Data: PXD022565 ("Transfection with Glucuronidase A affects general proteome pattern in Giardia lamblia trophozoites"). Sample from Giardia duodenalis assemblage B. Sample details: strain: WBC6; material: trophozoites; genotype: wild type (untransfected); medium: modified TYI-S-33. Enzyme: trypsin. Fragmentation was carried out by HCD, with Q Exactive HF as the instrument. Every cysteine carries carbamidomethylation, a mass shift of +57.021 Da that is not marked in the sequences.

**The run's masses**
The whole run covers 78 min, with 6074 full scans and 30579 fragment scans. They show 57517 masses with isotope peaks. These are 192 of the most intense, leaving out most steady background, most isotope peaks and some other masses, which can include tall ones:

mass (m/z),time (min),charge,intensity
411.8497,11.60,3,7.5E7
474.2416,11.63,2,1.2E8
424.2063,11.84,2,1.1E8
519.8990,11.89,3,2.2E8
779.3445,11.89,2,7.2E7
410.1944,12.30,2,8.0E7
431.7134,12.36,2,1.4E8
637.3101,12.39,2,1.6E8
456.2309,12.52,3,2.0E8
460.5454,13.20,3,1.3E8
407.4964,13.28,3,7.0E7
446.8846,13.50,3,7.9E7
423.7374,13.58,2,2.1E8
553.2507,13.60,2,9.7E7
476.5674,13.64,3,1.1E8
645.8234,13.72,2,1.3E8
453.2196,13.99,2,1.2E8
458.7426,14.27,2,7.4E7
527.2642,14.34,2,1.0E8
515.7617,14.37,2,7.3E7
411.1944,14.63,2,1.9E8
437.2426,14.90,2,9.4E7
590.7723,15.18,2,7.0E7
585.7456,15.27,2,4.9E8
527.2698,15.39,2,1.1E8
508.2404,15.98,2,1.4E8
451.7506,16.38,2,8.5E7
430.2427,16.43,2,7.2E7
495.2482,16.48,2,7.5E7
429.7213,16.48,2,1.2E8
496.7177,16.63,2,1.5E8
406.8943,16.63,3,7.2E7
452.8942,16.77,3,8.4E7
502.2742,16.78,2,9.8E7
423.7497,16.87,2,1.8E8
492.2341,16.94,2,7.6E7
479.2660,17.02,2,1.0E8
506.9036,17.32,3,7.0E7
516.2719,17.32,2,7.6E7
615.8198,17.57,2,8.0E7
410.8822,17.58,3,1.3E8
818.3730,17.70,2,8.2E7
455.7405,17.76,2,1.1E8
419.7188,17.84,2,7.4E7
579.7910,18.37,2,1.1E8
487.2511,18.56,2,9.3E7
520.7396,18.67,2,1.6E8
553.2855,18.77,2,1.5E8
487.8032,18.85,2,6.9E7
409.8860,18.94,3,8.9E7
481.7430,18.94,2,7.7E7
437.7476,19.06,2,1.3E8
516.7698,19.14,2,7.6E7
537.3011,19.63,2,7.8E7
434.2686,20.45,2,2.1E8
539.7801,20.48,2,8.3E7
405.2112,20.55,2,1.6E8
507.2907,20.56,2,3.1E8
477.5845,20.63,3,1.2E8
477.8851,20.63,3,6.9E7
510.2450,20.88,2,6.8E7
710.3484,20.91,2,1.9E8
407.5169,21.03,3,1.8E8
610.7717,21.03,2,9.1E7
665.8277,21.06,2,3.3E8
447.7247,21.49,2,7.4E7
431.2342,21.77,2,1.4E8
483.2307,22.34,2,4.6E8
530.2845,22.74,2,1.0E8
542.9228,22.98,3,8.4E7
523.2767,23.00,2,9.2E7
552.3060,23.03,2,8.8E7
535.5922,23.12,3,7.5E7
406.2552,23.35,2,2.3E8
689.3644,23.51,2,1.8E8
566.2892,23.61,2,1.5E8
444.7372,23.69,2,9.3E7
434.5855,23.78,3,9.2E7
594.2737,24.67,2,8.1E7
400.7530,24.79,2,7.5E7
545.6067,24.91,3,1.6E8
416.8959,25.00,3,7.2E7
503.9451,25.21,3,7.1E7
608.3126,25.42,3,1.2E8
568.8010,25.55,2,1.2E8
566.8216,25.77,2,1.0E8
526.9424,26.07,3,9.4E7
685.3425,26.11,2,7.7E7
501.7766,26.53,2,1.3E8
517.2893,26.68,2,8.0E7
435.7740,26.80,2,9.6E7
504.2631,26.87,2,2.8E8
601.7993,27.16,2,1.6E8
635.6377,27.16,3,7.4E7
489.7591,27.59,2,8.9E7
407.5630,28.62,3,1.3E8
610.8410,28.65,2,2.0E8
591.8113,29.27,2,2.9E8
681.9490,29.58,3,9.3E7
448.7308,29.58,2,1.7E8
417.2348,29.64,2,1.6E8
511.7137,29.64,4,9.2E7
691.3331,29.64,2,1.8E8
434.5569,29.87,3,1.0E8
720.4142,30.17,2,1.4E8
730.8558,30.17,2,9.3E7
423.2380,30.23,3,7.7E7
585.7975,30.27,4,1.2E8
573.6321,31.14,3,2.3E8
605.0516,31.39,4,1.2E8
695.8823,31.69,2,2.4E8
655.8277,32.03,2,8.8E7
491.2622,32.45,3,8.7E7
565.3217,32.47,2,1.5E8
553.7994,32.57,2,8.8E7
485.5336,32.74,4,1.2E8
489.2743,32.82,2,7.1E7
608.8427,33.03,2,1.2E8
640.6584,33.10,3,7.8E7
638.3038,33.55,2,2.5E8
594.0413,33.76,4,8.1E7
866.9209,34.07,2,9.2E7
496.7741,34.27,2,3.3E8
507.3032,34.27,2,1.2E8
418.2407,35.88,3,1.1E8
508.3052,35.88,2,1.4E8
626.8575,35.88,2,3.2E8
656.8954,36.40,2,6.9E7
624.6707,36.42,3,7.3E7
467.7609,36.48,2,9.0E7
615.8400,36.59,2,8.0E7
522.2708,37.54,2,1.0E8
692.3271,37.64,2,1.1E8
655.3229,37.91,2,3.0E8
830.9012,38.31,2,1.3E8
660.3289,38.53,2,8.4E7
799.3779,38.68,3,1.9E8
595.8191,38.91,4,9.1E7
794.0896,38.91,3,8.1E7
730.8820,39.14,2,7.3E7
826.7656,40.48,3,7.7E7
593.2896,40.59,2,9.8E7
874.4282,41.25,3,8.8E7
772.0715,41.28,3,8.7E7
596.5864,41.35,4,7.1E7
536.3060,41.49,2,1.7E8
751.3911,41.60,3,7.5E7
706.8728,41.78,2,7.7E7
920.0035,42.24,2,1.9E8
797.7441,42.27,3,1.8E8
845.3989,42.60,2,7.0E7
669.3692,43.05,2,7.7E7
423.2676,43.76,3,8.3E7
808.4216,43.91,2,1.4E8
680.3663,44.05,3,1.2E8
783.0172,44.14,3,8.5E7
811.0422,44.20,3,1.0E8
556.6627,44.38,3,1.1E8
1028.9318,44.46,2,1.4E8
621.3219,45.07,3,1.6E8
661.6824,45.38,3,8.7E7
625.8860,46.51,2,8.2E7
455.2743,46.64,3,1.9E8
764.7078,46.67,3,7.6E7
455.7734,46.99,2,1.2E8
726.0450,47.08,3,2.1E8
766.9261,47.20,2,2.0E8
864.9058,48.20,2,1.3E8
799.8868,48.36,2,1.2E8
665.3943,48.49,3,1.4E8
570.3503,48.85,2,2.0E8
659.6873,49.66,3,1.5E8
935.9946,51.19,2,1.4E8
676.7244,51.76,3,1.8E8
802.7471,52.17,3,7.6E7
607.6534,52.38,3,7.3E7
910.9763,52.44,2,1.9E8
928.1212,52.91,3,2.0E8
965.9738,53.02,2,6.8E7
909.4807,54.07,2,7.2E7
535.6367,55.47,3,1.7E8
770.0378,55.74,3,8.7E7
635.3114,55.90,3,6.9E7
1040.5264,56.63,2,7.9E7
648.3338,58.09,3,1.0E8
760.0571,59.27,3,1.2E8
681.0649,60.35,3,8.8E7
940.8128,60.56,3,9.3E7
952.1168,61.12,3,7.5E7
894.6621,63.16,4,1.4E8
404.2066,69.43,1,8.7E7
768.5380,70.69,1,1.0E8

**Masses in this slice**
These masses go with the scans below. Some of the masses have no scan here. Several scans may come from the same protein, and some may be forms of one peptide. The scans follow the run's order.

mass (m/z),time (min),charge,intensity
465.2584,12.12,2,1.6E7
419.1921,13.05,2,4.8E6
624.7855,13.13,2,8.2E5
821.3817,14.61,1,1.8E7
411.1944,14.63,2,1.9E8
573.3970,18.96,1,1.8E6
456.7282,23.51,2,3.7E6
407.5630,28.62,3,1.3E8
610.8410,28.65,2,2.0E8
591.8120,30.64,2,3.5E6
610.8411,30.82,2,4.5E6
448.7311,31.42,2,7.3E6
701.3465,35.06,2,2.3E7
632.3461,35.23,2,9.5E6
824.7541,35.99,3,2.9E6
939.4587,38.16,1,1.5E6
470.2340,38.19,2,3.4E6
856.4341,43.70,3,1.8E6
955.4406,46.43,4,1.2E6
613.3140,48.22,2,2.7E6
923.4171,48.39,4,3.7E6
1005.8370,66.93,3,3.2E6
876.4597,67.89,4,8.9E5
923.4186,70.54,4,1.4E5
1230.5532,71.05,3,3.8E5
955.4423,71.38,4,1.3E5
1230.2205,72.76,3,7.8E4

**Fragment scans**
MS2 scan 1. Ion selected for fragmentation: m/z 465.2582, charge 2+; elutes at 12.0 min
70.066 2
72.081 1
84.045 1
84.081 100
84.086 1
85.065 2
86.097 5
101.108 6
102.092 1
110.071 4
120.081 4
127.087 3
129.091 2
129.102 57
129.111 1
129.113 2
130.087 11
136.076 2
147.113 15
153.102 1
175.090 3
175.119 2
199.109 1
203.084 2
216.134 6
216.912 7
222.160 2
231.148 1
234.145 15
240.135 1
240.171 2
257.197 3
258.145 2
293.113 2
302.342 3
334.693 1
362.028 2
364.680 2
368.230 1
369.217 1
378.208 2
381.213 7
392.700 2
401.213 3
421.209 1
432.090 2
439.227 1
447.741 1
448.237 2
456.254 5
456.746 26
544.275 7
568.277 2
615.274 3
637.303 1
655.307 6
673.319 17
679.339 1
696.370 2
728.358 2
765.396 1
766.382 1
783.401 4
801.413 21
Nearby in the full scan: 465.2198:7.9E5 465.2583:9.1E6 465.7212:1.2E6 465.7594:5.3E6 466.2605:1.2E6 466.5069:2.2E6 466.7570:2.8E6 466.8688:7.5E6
Ion assignments:
147.113,y1 +K
234.145,y2 +S
381.213,y3 +F
544.275,y4 +Y
673.319,y5 +E
801.413,y6 +K
401.213,y6++
257.197,b2 +KK
696.370,b5 +EYF
783.401,b6 +S
129.102,y1-H2O
130.087,y1-NH3
216.134,y2-H2O
655.307,y5-H2O
392.700,y6-NH3++
240.171,b2-NH3
368.230,b3-H2O
679.339,b5-NH3
765.396,b6-H2O
766.382,b6-NH3
101.108,a1
456.254,prec-H2O++
456.746,prec-NH3++
240.135,int(KE-H2O)
258.145,int(KE)
293.113,int(EY)
421.209,int(KEY)
568.277,int(KEYF)
84.045,E-H2O immonium
84.081,K-NH3 immonium
120.081,F immonium
136.076,Y immonium
Candidate peptides:
1) KKEYFSK: high

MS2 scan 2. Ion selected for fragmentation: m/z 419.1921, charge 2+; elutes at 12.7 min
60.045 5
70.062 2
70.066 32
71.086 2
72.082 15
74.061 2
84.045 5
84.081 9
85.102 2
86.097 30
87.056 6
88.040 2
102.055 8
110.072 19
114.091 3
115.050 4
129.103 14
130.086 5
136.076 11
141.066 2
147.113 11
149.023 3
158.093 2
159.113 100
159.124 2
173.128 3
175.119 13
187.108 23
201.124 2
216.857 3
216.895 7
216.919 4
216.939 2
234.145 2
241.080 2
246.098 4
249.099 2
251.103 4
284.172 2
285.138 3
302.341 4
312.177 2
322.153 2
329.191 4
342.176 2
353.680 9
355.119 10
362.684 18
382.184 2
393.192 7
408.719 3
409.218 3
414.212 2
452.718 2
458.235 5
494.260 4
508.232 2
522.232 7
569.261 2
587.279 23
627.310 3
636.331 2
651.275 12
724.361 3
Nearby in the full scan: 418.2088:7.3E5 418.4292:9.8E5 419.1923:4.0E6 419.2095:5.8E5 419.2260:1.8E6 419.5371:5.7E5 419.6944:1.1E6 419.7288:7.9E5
Ion assignments:
175.119,y1 +R
322.153,y2 +M(+15.99)
393.192,y3 +A
522.232,y4 +E
651.275,y5 +E
187.108,b2 +SV
158.093,y1-NH3
329.191,y3-CH4SO
458.235,y4-CH4SO
587.279,y5-CH4SO
60.045,a1
159.113,a2
72.082,V immonium
84.045,E-H2O immonium
102.055,E immonium
Candidate peptides:
1) SVEEAM(+15.99)R: high

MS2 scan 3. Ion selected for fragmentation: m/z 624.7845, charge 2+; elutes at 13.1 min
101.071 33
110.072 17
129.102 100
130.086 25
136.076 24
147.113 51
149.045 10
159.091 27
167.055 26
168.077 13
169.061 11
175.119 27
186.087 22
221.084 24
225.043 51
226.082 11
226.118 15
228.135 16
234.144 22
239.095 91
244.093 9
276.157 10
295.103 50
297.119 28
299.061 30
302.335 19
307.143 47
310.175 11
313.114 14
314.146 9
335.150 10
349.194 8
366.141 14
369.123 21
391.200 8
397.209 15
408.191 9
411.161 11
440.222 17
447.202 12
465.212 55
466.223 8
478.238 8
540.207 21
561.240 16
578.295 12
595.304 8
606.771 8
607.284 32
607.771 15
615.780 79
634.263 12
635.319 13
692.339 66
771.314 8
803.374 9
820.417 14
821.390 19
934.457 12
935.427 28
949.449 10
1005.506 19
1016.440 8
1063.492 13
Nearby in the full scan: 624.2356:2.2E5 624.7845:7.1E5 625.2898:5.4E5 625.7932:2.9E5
Ion assignments:
147.113,y1 +K
307.143,y2 +C
408.191,y3 +T
465.212,y4 +G
578.295,y5 +I
635.319,y6 +G
692.339,y7 +G
935.427,y9 +NE
1063.492,y10 +Q
186.087,b2 +QG
314.146,b3 +Q
129.102,y1-H2O
130.086,y1-NH3
447.202,y4-H2O
803.374,y8-H2O
168.077,b2-H2O
169.061,b2-NH3
297.119,b3-NH3
411.161,b4-NH3
540.207,b5-NH3
101.071,a1
615.780,prec-H2O++
226.082,int(NE-H2O)
228.135,int(GGI)
244.093,int(NE)
Candidate peptides:
1) QGQNEGGIGTCK: high

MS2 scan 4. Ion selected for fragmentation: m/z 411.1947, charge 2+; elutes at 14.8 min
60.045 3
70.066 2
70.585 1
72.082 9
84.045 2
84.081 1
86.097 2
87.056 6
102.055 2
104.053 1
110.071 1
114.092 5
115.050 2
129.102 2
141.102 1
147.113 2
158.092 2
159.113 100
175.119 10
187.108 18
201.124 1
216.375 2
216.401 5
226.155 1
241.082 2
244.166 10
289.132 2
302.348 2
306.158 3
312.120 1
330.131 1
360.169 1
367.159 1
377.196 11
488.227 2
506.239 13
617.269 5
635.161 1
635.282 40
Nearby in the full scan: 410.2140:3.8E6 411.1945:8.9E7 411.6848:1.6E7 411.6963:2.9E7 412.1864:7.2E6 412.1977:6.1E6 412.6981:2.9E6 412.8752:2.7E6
Relative to scan 2, the neutral mass is about 15.99 Da lighter. Recurring here: that scan's b2 and y1. Shifted by that mass: scan 2's y2 to 306.158, y3 to 377.196, y4 to 506.239, y5 to 635.282.
Ion assignments:
175.119,y1 +R
306.158,y2 +M
377.196,y3 +A
506.239,y4 +E
635.282,y5 +E
187.108,b2 +SV
158.092,y1-NH3
289.132,y2-NH3
360.169,y3-NH3
488.227,y4-H2O
617.269,y5-H2O
60.045,a1
159.113,a2
312.120,int(EEA-H2O)
330.131,int(EEA)
72.082,V immonium
84.045,E-H2O immonium
102.055,E immonium
104.053,M immonium
Candidate peptides:
1) SVEEAMR: high

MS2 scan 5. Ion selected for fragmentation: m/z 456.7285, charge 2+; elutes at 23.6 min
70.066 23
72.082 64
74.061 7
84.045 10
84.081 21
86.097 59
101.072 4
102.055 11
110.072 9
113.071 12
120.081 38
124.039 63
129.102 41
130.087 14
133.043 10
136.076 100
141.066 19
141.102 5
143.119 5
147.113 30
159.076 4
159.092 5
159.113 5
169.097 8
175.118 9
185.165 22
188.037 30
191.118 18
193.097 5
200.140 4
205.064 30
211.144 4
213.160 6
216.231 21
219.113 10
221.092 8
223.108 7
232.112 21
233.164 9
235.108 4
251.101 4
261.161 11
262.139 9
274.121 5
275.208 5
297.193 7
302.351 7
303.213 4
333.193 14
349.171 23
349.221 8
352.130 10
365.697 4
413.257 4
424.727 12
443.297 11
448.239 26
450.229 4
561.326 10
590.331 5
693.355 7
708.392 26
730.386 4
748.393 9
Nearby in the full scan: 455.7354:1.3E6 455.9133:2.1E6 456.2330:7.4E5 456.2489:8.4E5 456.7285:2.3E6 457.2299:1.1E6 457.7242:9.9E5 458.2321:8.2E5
Ion assignments:
147.113,y1 +K
262.139,y2 +D
349.171,y3 +S
448.239,y4 +V
561.326,y5 +I
708.392,y6 +F
205.064,b2 +GM(+15.99)
352.130,b3 +F
129.102,y1-H2O
130.087,y1-NH3
141.066,b2-CH4SO
424.727,prec-CH4SO++
72.082,V immonium
84.081,K-NH3 immonium
86.097,L/I immonium
120.081,F immonium
Candidate peptides:
1) GM(+15.99)FIVSDK: high

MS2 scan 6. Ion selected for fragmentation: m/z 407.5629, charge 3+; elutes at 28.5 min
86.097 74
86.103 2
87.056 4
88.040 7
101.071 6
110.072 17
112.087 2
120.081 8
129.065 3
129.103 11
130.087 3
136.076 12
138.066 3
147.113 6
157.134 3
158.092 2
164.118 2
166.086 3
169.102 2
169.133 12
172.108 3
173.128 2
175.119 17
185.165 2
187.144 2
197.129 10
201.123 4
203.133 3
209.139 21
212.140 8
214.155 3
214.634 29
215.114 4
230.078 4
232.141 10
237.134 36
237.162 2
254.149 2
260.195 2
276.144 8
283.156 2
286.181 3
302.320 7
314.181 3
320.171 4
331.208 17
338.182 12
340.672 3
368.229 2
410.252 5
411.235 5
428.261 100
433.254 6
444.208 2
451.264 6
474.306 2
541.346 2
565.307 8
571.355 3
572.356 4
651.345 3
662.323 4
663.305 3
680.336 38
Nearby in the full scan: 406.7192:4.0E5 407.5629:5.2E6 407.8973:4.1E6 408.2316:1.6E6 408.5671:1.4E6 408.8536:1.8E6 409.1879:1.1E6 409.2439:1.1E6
Ion assignments:
175.119,y1 +R
232.141,y2 +G
331.208,y3 +V
428.261,y4 +P
214.634,y4++
541.346,y5 +L
237.134,b2 +HV
338.182,b3 +T
451.264,b4 +I
565.307,b5 +N
283.156,b5++
680.336,b6 +D
340.672,b6++
158.092,y1-NH3
215.114,y2-NH3
314.181,y3-NH3
410.252,y4-H2O
411.235,y4-NH3
320.171,b3-H2O
433.254,b4-H2O
662.323,b6-H2O
663.305,b6-NH3
209.139,a2
169.133,int(PV-CO)
173.128,int(VT-CO)
197.129,int(PV)
201.123,int(VT)
230.078,int(ND)
254.149,int(PVG)
444.208,int(TIND)
86.097,L/I immonium
87.056,N immonium
88.040,D immonium
110.072,H immonium
112.087,R-NH3 immonium
Candidate peptides:
1) HVTINDLPVGR: high

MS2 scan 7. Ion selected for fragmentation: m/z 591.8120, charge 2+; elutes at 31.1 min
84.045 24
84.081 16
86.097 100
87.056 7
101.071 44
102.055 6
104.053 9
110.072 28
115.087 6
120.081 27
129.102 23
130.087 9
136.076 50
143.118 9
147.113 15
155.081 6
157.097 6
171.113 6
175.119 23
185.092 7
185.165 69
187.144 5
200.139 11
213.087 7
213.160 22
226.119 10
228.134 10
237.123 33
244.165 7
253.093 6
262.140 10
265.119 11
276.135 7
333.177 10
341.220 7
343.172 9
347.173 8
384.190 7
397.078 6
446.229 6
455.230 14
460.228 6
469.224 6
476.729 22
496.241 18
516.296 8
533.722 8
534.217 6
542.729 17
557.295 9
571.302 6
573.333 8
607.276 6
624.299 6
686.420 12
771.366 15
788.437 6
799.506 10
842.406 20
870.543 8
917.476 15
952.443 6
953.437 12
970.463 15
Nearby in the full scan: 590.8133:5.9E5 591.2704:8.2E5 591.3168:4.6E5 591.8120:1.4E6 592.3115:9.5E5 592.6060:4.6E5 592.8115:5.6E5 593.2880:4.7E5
Ion assignments:
147.113,y1 +K
262.140,y2 +D
333.177,y3 +A
496.241,y4 +Y
624.299,y5 +Q
771.366,y6 +F
842.406,y7 +A
970.463,y8 +Q
213.160,b2 +LV
341.220,b3 +Q
129.102,y1-H2O
130.087,y1-NH3
607.276,y5-NH3
953.437,y8-NH3
476.729,y8-H2O++
185.165,a2
200.139,int(VQ-CO)
228.134,int(VQ)
276.135,int(FQ)
347.173,int(QAF)
84.045,Q-NH3 immonium
84.081,K-NH3 immonium
86.097,L/I immonium
101.071,Q immonium
120.081,F immonium
136.076,Y immonium
Candidate peptides:
1) LVQAFQYADK: high
Looks chimeric with: SPQAIILSPTR/2 at m/z 591.85, with y1 175.119, b2 185.092, b4 384.190, y5 573.333, y6 686.420, y7 799.506, y8 870.543

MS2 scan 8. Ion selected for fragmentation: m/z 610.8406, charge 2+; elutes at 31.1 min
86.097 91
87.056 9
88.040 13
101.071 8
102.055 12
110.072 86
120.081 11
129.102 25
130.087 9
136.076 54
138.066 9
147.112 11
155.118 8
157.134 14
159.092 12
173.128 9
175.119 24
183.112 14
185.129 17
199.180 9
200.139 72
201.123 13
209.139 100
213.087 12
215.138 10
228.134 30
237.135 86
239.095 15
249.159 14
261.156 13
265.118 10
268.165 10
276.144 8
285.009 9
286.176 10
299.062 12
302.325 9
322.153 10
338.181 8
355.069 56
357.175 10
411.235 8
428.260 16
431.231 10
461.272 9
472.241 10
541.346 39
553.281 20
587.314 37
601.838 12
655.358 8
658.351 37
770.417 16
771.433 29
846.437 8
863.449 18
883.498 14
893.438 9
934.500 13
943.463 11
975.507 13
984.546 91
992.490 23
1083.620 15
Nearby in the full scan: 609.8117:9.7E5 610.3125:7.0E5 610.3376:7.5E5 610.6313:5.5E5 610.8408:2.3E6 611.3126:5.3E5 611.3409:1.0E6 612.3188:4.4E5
Same neutral mass as scan 6, at another charge, but 3 min later. Shared peaks include that scan's b2, b3, y1, y4 and y5.
Ion assignments:
175.119,y1 +R
428.260,y4 +PVG
541.346,y5 +L
770.417,y7 +ND
883.498,y8 +I
984.546,y9 +T
1083.620,y10 +V
237.135,b2 +HV
338.181,b3 +T
411.235,y4-NH3
209.139,a2
601.838,prec-H2O++
173.128,int(VT-CO)
183.112,int(VT-H2O)
201.123,int(VT)
215.138,int(TI)
86.097,L/I immonium
87.056,N immonium
88.040,D immonium
110.072,H immonium
Candidate peptides:
1) HVTINDLPVGR: high
Looks chimeric with: NLESSLDSINK/2 at m/z 610.31, with y1 147.112, b2 228.134, y2 261.156, b3 357.175, y4 461.272, y8 863.449, y9 992.490

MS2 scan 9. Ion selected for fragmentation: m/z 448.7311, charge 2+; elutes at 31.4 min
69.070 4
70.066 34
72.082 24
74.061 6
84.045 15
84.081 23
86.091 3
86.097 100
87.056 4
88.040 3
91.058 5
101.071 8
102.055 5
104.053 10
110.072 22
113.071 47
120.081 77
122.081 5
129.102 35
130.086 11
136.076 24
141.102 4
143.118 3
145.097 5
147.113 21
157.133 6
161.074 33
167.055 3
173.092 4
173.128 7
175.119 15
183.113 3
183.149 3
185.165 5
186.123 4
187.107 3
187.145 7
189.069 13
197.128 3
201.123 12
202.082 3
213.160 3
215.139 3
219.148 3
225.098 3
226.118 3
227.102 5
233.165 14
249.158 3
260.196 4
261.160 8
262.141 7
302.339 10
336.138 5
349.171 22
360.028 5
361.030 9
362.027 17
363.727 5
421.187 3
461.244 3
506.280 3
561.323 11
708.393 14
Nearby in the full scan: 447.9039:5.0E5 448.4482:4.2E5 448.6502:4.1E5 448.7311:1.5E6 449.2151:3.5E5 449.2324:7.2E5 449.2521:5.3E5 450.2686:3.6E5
Against scan 5, this peptide measures about 15.99 Da lighter. Recurring here: that scan's y1, y2, y3, y5 and y6. Shifted by that mass: that scan's b2 to 189.069, b3 to 336.138.
Ion assignments:
147.113,y1 +K
262.141,y2 +D
349.171,y3 +S
561.323,y5 +IV
708.393,y6 +F
189.069,b2 +GM
336.138,b3 +F
129.102,y1-H2O
130.086,y1-NH3
161.074,a2
185.165,int(IV-CO)
187.107,int(VS)
213.160,int(IV)
233.165,int(FI-CO)
261.160,int(FI)
72.082,V immonium
84.081,K-NH3 immonium
86.097,L/I immonium
88.040,D immonium
104.053,M immonium
120.081,F immonium
Candidate peptides:
1) GMFIVSDK: high

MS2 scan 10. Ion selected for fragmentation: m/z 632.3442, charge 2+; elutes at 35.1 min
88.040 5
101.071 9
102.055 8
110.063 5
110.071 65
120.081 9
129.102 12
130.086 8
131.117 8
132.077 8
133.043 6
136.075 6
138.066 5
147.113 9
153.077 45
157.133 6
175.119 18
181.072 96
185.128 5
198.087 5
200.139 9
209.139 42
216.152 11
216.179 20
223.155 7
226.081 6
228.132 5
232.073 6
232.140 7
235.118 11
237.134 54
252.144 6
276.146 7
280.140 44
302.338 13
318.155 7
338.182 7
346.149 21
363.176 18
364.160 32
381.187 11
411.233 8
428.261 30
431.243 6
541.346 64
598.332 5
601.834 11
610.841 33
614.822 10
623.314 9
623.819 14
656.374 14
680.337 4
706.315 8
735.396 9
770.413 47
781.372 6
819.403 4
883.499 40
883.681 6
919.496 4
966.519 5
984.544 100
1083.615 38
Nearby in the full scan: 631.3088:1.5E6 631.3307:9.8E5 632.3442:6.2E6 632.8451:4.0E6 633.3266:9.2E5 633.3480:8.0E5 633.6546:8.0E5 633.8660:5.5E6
Against scan 6, the neutral mass is about 43.01 Da heavier. The peaks in common include scan 6's y1, y2, y4 and y5. Shifted by that mass: that scan's b2 to 280.140, b3 to 381.187.
Ion assignments:
175.119,y1 +R
232.140,y2 +G
428.261,y4 +PV
541.346,y5 +L
656.374,y6 +D
770.413,y7 +N
883.499,y8 +I
984.544,y9 +T
1083.615,y10 +V
181.072,b1 +(+43.01)-H
280.140,b2 +V
381.187,b3 +T
411.233,y4-NH3
363.176,b3-H2O
706.315,b6-NH3
819.403,b7-NH3
153.077,a1
252.144,a2
200.139,int(IN-CO)
228.132,int(IN)
88.040,D immonium
110.071,H immonium
Candidate peptides:
1) (+43.01)-HVTINDLPVGR: fairly high

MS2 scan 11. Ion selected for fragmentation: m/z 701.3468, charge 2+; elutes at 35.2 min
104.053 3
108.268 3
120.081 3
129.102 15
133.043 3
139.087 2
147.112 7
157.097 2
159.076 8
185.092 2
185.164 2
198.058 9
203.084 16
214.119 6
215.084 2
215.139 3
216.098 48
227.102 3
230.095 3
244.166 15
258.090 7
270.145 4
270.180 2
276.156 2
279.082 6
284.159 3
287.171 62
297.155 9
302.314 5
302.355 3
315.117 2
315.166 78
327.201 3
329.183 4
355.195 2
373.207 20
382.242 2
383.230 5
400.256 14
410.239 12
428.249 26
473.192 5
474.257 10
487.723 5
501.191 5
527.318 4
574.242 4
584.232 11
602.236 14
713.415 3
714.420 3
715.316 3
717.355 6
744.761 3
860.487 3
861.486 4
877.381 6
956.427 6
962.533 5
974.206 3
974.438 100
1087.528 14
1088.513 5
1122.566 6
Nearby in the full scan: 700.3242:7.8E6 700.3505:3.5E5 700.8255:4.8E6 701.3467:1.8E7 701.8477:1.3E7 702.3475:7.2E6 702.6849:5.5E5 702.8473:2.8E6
Ion assignments:
147.112,y1 +K
276.156,y2 +E
373.207,y3 +P
474.257,y4 +T
717.355,y6 +GW
877.381,y7 +C
974.438,y8 +P
487.723,y8++
1087.528,y9 +I
159.076,b2 +TG
216.098,b3 +G
315.166,b4 +V
428.249,b5 +I
129.102,y1-H2O
355.195,y3-H2O
956.427,y8-H2O
297.155,b4-H2O
410.239,b5-H2O
287.171,a4
400.256,a5
157.097,int(GV)
214.119,int(GGV)
227.102,int(PE)
230.095,int(PC-CO)
258.090,int(PC)
270.180,int(GVI)
327.201,int(GGVI)
501.191,int(PCGW)
602.236,int(PCGWT)
133.043,C(cam) immonium
Candidate peptides:
1) TGGVIPCGWTPEK: high

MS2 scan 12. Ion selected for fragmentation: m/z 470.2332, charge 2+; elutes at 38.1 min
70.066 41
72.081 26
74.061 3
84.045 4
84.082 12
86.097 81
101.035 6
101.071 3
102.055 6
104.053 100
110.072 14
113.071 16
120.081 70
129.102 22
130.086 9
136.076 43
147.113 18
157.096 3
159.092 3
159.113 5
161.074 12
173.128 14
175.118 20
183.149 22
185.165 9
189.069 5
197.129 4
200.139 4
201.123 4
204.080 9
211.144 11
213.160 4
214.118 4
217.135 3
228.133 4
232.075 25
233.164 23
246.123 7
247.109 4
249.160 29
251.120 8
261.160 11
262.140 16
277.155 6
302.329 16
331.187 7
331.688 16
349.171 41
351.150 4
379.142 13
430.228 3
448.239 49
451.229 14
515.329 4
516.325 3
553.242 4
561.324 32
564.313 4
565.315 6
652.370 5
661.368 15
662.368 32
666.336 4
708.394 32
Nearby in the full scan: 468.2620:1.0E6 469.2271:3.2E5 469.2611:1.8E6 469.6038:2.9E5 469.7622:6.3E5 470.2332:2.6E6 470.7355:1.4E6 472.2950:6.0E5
Compared with scan 9, this peptide measures about 43.00 Da heavier. Recurring here: that scan's y1, y2, y3, y5 and y6. Shifted by that mass: that scan's b2 to 232.075, b3 to 379.142.
Ion assignments:
147.113,y1 +K
262.140,y2 +D
349.171,y3 +S
448.239,y4 +V
561.324,y5 +I
708.394,y6 +F
101.035,b1 +(+43.01)-G
232.075,b2 +M
379.142,b3 +F
129.102,y1-H2O
130.086,y1-NH3
430.228,y4-H2O
204.080,a2
351.150,a3
185.165,int(IV-CO)
213.160,int(IV)
233.164,int(FI-CO)
261.160,int(FI)
72.081,V immonium
84.082,K-NH3 immonium
86.097,L/I immonium
104.053,M immonium
120.081,F immonium
Candidate peptides:
1) (+43.01)-GMFIVSDK: fairly high

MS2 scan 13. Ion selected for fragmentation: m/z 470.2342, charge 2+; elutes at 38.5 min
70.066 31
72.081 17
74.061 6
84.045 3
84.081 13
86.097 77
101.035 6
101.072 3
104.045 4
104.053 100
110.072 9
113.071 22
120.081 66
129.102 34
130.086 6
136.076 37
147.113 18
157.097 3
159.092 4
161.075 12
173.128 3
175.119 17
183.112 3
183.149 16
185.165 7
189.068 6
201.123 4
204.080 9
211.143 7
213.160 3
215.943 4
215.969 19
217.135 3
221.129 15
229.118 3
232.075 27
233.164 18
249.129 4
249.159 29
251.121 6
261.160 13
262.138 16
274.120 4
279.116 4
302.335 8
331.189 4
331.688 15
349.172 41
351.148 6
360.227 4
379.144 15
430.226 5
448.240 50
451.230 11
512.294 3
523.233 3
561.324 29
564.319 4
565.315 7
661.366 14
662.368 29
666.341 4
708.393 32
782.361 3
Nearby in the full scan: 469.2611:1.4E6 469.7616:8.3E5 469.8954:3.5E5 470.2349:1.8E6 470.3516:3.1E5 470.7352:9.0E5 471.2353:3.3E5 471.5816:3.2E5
Same precursor as scan 12 and at about the same time. Recurring here: that scan's b2, b3, y1, y2, y3, y4, y5 and y6.
Ion assignments:
147.113,y1 +K
262.138,y2 +D
349.172,y3 +S
448.240,y4 +V
561.324,y5 +I
708.393,y6 +F
101.035,b1 +(+43.01)-G
232.075,b2 +M
379.144,b3 +F
129.102,y1-H2O
130.086,y1-NH3
430.226,y4-H2O
204.080,a2
351.148,a3
185.165,int(IV-CO)
213.160,int(IV)
233.164,int(FI-CO)
251.121,int(MF-CO)
261.160,int(FI)
279.116,int(MF)
360.227,int(FIV)
72.081,V immonium
84.081,K-NH3 immonium
86.097,L/I immonium
104.053,M immonium
120.081,F immonium
Candidate peptides:
1) (+43.01)-GMFIVSDK: fairly high

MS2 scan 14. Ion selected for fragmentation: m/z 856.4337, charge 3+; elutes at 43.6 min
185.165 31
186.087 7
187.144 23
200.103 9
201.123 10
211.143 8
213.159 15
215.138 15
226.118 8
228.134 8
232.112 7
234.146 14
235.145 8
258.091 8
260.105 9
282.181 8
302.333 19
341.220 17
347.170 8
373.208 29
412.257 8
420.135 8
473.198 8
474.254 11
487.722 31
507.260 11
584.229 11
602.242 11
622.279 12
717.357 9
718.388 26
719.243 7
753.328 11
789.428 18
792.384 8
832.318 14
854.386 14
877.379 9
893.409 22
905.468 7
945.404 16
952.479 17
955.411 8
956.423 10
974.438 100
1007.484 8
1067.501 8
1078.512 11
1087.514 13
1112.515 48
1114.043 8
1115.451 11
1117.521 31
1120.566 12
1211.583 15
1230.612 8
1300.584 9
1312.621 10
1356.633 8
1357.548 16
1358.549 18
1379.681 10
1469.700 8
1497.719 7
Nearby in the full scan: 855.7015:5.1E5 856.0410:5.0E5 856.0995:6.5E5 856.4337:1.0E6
Ion assignments:
373.208,y3 +PEK
474.254,y4 +T
717.357,y6 +GW
877.379,y7 +C
974.438,y8 +P
487.722,y8++
1087.514,y9 +I
213.159,b2 +LV
341.220,b3 +Q
412.257,b4 +A
1379.681,b13
956.423,y8-H2O
185.165,a2
347.170,int(QAF)
602.242,int(PCGWT)
Candidate peptides:
1) LVQAFQYADKTGGVIPCGWTPEK selected as M+2: fairly high

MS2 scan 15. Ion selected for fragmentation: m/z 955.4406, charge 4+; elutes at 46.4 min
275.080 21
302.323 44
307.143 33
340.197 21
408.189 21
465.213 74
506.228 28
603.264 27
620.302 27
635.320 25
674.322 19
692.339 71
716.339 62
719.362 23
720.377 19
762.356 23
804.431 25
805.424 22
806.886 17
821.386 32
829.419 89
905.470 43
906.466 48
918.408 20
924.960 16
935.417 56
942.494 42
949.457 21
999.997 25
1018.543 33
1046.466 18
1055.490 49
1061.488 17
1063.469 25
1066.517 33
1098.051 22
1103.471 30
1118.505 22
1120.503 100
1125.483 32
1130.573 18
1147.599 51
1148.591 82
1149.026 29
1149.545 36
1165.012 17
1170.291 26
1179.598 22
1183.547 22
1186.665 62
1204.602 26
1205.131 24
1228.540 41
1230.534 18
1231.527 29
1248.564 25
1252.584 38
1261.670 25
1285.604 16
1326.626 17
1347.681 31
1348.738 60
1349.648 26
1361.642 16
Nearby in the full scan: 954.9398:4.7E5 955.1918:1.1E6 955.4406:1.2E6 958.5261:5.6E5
Ion assignments:
307.143,y2 +CK
408.189,y3 +T
465.213,y4 +G
635.320,y6 +GI
692.339,y7 +G
821.386,y8 +E
935.417,y9 +N
1063.469,y10 +Q
1120.503,y11 +G
1248.564,y12 +Q
1361.642,y13 +L
1165.012,y20++
603.264,b5
716.339,b6 +I
829.419,b7 +I
942.494,b8 +I
1055.490,b19++
1228.540,b21++ +WC
1061.488,b28+++
674.322,y7-H2O
918.408,y9-NH3
1046.466,y10-NH3
1103.471,y11-NH3
1230.534,y12-H2O
1231.527,y12-NH3
1285.604,b12-NH3
275.080,int(CN)
Candidate peptides:
1) KCNAEIIIGSTDSVYSHYAWCLQGQNEGGIGTCK selected as M+2: high

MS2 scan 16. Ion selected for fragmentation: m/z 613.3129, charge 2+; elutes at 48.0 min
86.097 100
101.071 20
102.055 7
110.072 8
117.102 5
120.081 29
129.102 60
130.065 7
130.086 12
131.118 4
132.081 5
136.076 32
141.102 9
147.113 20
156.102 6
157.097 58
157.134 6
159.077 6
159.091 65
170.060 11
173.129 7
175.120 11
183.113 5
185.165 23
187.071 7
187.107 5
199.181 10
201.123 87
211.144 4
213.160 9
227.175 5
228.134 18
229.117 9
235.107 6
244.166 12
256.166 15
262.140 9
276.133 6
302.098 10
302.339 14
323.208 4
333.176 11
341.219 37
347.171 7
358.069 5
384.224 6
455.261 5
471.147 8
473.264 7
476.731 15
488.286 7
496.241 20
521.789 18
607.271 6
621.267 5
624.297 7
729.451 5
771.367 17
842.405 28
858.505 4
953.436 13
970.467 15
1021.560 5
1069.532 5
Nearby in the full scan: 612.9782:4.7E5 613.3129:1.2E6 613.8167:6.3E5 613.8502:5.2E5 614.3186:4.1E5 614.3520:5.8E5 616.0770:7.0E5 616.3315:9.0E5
Against scan 7, this peptide measures about 43.00 Da heavier. The peaks in common include that scan's y1, y2, y3, y4, y5, y6, y7 and y8. Moved by the same mass: that scan's b2 to 256.166, b3 to 384.224.
Ion assignments:
147.113,y1 +K
262.140,y2 +D
333.176,y3 +A
496.241,y4 +Y
624.297,y5 +Q
771.367,y6 +F
842.405,y7 +A
970.467,y8 +Q
1069.532,y9 +V
157.097,b1 +(+43.01)-L
256.166,b2 +V
384.224,b3 +Q
455.261,b4 +A
130.086,y1-NH3
607.271,y5-NH3
953.436,y8-NH3
476.731,y8-H2O++
129.102,a1
159.077,int(AD-CO)
187.071,int(AD)
228.134,int(VQ)
235.107,int(YA)
276.133,int(FQ)
347.171,int(QAF)
86.097,L/I immonium
101.071,Q immonium
120.081,F immonium
136.076,Y immonium
Candidate peptides:
1) (+43.01)-LVQAFQYADK: fairly high

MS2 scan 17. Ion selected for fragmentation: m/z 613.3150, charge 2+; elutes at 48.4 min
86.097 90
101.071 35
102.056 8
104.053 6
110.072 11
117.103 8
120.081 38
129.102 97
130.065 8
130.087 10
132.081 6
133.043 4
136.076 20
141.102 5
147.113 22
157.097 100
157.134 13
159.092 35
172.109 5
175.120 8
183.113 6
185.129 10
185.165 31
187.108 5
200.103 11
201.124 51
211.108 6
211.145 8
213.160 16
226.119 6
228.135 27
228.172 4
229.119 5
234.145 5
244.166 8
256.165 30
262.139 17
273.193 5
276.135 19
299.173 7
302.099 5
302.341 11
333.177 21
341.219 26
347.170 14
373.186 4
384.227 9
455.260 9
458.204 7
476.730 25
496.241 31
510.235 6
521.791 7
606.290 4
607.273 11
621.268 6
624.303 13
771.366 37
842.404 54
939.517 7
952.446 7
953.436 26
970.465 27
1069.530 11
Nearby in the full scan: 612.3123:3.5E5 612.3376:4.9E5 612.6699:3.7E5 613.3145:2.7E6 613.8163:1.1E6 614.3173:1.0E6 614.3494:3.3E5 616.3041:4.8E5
Same precursor as scan 16 and at about the same time. Shared peaks include scan 16's y2, y3, y4, y5, y6, y7, y8 and y9.
Ion assignments:
147.113,y1 +K
262.139,y2 +D
333.177,y3 +A
496.241,y4 +Y
624.303,y5 +Q
771.366,y6 +F
842.404,y7 +A
970.465,y8 +Q
1069.530,y9 +V
157.097,b1 +(+43.01)-L
256.165,b2 +V
384.227,b3 +Q
455.260,b4 +A
130.087,y1-NH3
606.290,y5-H2O
607.273,y5-NH3
952.446,y8-H2O
953.436,y8-NH3
476.730,y8-H2O++
129.102,a1
228.172,a2
172.109,int(QA-CO)
200.103,int(QA)
228.135,int(VQ)
276.135,int(FQ)
299.173,int(VQA)
347.170,int(QAF)
510.235,int(AFQY)
86.097,L/I immonium
101.071,Q immonium
120.081,F immonium
136.076,Y immonium
Candidate peptides:
1) (+43.01)-LVQAFQYADK: fairly high

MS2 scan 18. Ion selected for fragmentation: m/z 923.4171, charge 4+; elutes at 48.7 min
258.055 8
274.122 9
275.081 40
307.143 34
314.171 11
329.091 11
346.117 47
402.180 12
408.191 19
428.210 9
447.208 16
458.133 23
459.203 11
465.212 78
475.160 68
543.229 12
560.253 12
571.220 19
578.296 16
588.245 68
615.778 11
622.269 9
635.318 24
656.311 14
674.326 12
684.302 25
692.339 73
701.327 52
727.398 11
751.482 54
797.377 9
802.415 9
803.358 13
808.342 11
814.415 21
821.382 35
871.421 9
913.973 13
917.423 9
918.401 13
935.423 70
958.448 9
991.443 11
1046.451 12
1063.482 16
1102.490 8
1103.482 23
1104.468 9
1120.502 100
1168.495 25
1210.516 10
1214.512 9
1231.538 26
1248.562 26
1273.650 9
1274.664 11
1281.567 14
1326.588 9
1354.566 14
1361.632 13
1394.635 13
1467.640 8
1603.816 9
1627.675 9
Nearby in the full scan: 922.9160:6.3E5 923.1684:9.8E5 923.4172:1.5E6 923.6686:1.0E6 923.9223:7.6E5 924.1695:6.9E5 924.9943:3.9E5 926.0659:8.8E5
Ion assignments:
307.143,y2 +CK
408.191,y3 +T
465.212,y4 +G
578.296,y5 +I
635.318,y6 +G
692.339,y7 +G
821.382,y8 +E
935.423,y9 +N
1063.482,y10 +Q
1120.502,y11 +G
1248.562,y12 +Q
275.081,b2 +CN
346.117,b3 +A
475.160,b4 +E
588.245,b5 +I
701.327,b6 +I
814.415,b7 +I
991.443,b18++
674.326,y7-H2O
1046.451,y10-NH3
1102.490,y11-H2O
1103.482,y11-NH3
1231.538,y12-NH3
615.778,y12-H2O++
258.055,b2-NH3
329.091,b3-NH3
458.133,b4-NH3
571.220,b5-NH3
684.302,b6-NH3
560.253,a5
274.122,int(CL)
314.171,int(AEI)
402.180,int(CLQ)
428.210,int(NAEI)
459.203,int(CLQG)
Candidate peptides:
1) CNAEIIIGSTDSVYSHYAWCLQGQNEGGIGTCK selected as M+2: high

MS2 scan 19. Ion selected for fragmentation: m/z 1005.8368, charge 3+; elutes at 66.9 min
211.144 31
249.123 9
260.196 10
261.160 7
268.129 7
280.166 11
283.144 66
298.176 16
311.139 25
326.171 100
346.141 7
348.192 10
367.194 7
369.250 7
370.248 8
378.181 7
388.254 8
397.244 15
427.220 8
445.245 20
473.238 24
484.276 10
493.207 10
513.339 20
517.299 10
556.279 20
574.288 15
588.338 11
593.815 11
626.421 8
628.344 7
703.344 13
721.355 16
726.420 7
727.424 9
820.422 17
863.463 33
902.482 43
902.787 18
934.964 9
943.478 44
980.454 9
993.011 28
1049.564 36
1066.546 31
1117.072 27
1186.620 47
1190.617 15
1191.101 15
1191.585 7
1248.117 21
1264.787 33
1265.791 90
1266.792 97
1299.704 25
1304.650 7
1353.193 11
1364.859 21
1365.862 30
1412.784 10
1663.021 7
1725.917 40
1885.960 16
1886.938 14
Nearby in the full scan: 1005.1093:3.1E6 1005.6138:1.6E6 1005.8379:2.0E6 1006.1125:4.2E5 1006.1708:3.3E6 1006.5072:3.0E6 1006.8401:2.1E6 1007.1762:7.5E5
Ion assignments:
260.196,y2 +LK
388.254,y3 +Q
517.299,y4 +E
588.338,y5 +A
1049.564,y9
1186.620,y10 +H
593.815,y10++
1299.704,y11 +I
1412.784,y12 +I
1725.917,y15 +PSE
863.463,y15++
1885.960,y16 +C
943.478,y16++
993.011,y17++ +V
1066.546,y18++ +F
1117.072,y19++ +T
1248.117,y21++ +DF
1304.650,y22++ +L
1353.193,y23++ +P
311.139,b2 +FY
370.248,y3-H2O
934.964,y16-NH3++
283.144,a2
211.144,int(PL)
249.123,int(FT)
326.171,int(PLD)
348.192,int(TFV)
427.220,int(PSEI)
473.238,int(PLDF)
574.288,int(PLDFT)
721.355,int(PLDFTF)
Candidate peptides:
1) FYPLDFTFVCPSEIIHFSNLAEQLK: high

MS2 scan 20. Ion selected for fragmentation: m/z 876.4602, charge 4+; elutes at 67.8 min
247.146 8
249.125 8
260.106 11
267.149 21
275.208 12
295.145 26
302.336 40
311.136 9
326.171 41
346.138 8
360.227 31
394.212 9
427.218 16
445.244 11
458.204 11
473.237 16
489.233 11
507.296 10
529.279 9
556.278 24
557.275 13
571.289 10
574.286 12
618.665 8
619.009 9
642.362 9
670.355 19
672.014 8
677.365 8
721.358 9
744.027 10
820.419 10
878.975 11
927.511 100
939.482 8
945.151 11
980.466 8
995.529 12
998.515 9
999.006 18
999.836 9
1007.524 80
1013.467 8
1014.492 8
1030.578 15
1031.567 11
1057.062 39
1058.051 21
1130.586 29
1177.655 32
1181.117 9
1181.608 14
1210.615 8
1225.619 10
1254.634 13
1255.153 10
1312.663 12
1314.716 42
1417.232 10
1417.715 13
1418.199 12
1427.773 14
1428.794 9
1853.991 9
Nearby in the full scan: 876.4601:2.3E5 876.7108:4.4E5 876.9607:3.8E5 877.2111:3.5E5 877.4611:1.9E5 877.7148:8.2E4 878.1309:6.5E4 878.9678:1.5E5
Ion assignments:
275.208,y2 +KK
1030.578,y9
1177.655,y10 +F
1314.716,y11 +H
1427.773,y12 +I
878.975,y15++ +SEI
1853.991,y16 +P
927.511,y16++
618.665,y16+++
1007.524,y17++ +C
672.014,y17+++
1057.062,y18++ +V
1130.586,y19++ +F
1181.117,y20++ +T
1254.634,y21++ +F
1417.232,y24++ +PLD
945.151,y24+++
360.227,b3 +IVF
507.296,b4 +F
670.355,b5 +Y
995.529,b8 +PLD
998.515,y17-H2O++
999.006,y17-NH3++
1225.619,b10-H2O
642.362,a5
249.125,int(FT)
260.106,int(VC)
267.149,int(FF-CO)
295.145,int(FF)
311.136,int(FY)
326.171,int(PLD)
394.212,int(VFF)
427.218,int(PSEI)
458.204,int(FFY)
473.237,int(PLDF)
489.233,int(YPLD)
557.275,int(VFFY)
574.286,int(PLDFT)
Candidate peptides:
1) IVFFYPLDFTFVCPSEIIHFSNLAEQLKK: high

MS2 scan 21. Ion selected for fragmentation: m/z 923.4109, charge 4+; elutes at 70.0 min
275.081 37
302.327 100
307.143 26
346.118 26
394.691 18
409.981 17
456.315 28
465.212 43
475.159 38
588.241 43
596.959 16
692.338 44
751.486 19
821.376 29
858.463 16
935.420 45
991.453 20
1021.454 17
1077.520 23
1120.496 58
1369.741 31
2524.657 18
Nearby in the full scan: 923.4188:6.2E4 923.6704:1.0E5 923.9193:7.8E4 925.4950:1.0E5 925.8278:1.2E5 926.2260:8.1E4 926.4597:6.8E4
Ion assignments:
307.143,y2 +CK
465.212,y4 +GT
692.338,y7 +GGI
821.376,y8 +E
935.420,y9 +N
1120.496,y11 +GQ
275.081,b2 +CN
346.118,b3 +A
475.159,b4 +E
588.241,b5 +I
991.453,b18++
Candidate peptides:
1) CNAEIIIGSTDSVYSHYAWCLQ(+0.98)GQNEGGIGTCK selected as M+1: low
2) CNAEIIIGSTDSVYSHYAWCLQGQNEGGIGTCK selected as M+2: low
A deamidated peptide is hard to tell from a heavier isotope of the unmodified one.

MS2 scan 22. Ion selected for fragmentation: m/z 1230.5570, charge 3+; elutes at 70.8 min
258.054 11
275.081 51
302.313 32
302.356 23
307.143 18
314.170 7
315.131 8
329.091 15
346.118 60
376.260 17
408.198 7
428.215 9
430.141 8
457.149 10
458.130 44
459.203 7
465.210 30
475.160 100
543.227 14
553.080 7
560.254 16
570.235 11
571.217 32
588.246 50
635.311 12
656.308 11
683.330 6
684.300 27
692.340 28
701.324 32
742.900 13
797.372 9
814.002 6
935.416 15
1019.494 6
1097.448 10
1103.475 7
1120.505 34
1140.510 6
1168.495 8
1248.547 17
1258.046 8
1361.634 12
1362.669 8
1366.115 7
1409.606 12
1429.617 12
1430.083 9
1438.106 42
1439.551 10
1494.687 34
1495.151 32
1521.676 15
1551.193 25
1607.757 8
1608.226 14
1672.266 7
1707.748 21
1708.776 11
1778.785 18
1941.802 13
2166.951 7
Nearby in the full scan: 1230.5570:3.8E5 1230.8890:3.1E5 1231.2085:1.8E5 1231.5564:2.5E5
Ion assignments:
307.143,y2 +CK
408.198,y3 +T
465.210,y4 +G
635.311,y6 +GI
692.340,y7 +G
935.416,y9 +NE
1120.505,y11 +GQ
1248.547,y12 +Q
1361.634,y13 +L
1521.676,y14 +C
1707.748,y15 +W
1778.785,y16 +A
1258.046,y22++
1366.115,y24++ +TD
1409.606,y25++ +S
1438.106,y26++ +G
1494.687,y27++ +I
1551.193,y28++ +I
1607.757,y29++ +I
1672.266,y30++ +E
275.081,b2 +CN
346.118,b3 +A
475.160,b4 +E
588.246,b5 +I
701.324,b6 +I
459.203,y9-H2O++
1103.475,y11-NH3
1429.617,y26-NH3++
258.054,b2-NH3
329.091,b3-NH3
457.149,b4-H2O
458.130,b4-NH3
570.235,b5-H2O
571.217,b5-NH3
683.330,b6-H2O
684.300,b6-NH3
797.372,b7-NH3
314.170,int(AEI)
315.131,int(NAE)
428.215,int(NAEI)
Candidate peptides:
1) CNAEIIIGSTDSVYSHYAWCLQGQNEGGIGTCK selected as M+1: high

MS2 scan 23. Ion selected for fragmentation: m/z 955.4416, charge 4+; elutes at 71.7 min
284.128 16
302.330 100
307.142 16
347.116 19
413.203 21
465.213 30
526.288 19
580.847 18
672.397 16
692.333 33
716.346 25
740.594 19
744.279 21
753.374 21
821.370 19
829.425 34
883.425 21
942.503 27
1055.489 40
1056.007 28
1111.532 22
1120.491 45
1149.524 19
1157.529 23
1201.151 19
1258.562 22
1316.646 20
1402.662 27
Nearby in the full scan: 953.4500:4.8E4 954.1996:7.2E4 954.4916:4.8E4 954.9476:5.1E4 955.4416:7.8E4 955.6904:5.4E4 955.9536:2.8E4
Ion assignments:
307.142,y2 +CK
465.213,y4 +GT
692.333,y7 +GGI
821.370,y8 +E
1120.491,y11 +GQN
716.346,b6
829.425,b7 +I
942.503,b8 +I
1055.489,b19++
Candidate peptides:
1) KCNAEIIIGSTDSVYSHYAWCLQGQNEGGIGTCK selected as M+2: fairly high

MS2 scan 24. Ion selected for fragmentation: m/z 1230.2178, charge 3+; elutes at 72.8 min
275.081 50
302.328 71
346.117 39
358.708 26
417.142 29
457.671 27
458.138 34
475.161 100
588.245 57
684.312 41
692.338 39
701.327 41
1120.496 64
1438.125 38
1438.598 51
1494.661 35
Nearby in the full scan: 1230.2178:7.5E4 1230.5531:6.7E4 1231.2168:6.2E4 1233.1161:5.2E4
Ion assignments:
692.338,y7
1120.496,y11
1438.125,y26++
1494.661,y27++ +I
275.081,b2 +CN
346.117,b3 +A
475.161,b4 +E
588.245,b5 +I
701.327,b6 +I
458.138,b4-NH3
Candidate peptides:
1) CNAEIIIGSTDSVYSHYAWCLQGQNEGGIGTCK: fairly high

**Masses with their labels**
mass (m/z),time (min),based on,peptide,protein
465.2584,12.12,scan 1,KKEYFSK,Peroxiredoxin / Thioredoxin peroxidase (A0A132P0L8)
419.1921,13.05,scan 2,SVEEAM(+15.99)R,Peroxiredoxin / Thioredoxin peroxidase (A0A132P0L8)
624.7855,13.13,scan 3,QGQNEGGIGTCK,Peroxiredoxin / Thioredoxin peroxidase (A0A132P0L8)
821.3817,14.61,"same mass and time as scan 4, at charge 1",SVEEAMR,Peroxiredoxin / Thioredoxin peroxidase (A0A132P0L8)
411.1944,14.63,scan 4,SVEEAMR,Peroxiredoxin / Thioredoxin peroxidase (A0A132P0L8)
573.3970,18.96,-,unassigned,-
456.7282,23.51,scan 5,GM(+15.99)FIVSDK,Peroxiredoxin / Thioredoxin peroxidase (A0A132P0L8)
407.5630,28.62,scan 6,HVTINDLPVGR,Peroxiredoxin / Thioredoxin peroxidase (A0A132P0L8)
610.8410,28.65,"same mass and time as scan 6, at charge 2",HVTINDLPVGR,Peroxiredoxin / Thioredoxin peroxidase (A0A132P0L8)
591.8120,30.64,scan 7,LVQAFQYADK,Peroxiredoxin / Thioredoxin peroxidase (A0A132P0L8)
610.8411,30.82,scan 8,HVTINDLPVGR,Peroxiredoxin / Thioredoxin peroxidase (A0A132P0L8)
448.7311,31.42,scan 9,GMFIVSDK,Peroxiredoxin / Thioredoxin peroxidase (A0A132P0L8)
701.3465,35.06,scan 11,TGGVIPCGWTPEK,Peroxiredoxin / Thioredoxin peroxidase (A0A132P0L8)
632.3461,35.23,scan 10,(+43.01)-HVTINDLPVGR,Peroxiredoxin / Thioredoxin peroxidase (A0A132P0L8)
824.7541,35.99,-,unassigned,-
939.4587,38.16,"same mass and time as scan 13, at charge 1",(+43.01)-GMFIVSDK,Peroxiredoxin / Thioredoxin peroxidase (A0A132P0L8)
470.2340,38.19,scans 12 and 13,(+43.01)-GMFIVSDK,Peroxiredoxin / Thioredoxin peroxidase (A0A132P0L8)
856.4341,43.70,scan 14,LVQAFQYADKTGGVIPCGWTPEK selected as M+2,Peroxiredoxin / Thioredoxin peroxidase (A0A132P0L8)
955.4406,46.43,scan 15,KCNAEIIIGSTDSVYSHYAWCLQGQNEGGIGTCK selected as M+2,Peroxiredoxin / Thioredoxin peroxidase (A0A132P0L8)
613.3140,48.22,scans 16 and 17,(+43.01)-LVQAFQYADK,Peroxiredoxin / Thioredoxin peroxidase (A0A132P0L8)
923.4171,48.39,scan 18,CNAEIIIGSTDSVYSHYAWCLQGQNEGGIGTCK selected as M+2,Peroxiredoxin / Thioredoxin peroxidase (A0A132P0L8)
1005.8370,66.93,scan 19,FYPLDFTFVCPSEIIHFSNLAEQLK,Peroxiredoxin / Thioredoxin peroxidase (A0A132P0L8)
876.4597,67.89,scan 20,IVFFYPLDFTFVCPSEIIHFSNLAEQLKK,Peroxiredoxin / Thioredoxin peroxidase (A0A132P0L8)
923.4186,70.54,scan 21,CNAEIIIGSTDSVYSHYAWCLQ(+0.98)GQNEGGIGTCK selected as M+1 (uncertain),Peroxiredoxin / Thioredoxin peroxidase (A0A132P0L8)
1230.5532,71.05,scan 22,CNAEIIIGSTDSVYSHYAWCLQGQNEGGIGTCK selected as M+1,Peroxiredoxin / Thioredoxin peroxidase (A0A132P0L8)
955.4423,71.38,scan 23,KCNAEIIIGSTDSVYSHYAWCLQGQNEGGIGTCK selected as M+2,Peroxiredoxin / Thioredoxin peroxidase (A0A132P0L8)
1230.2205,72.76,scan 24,CNAEIIIGSTDSVYSHYAWCLQGQNEGGIGTCK,Peroxiredoxin / Thioredoxin peroxidase (A0A132P0L8)

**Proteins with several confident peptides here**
- Scans 1, 2, 3, 4, 5, 6, 7, 8, 9, 10, 11, 12, 13, 14, 15, 16, 17, 18, 19, 20, 21, 22, 23 and 24: 12 peptides of Peroxiredoxin / Thioredoxin peroxidase (QR46_0018, A0A132P0L8). These scans cover residues 38-100, 128-135, 140-180 and 191-197 of its 201 residues.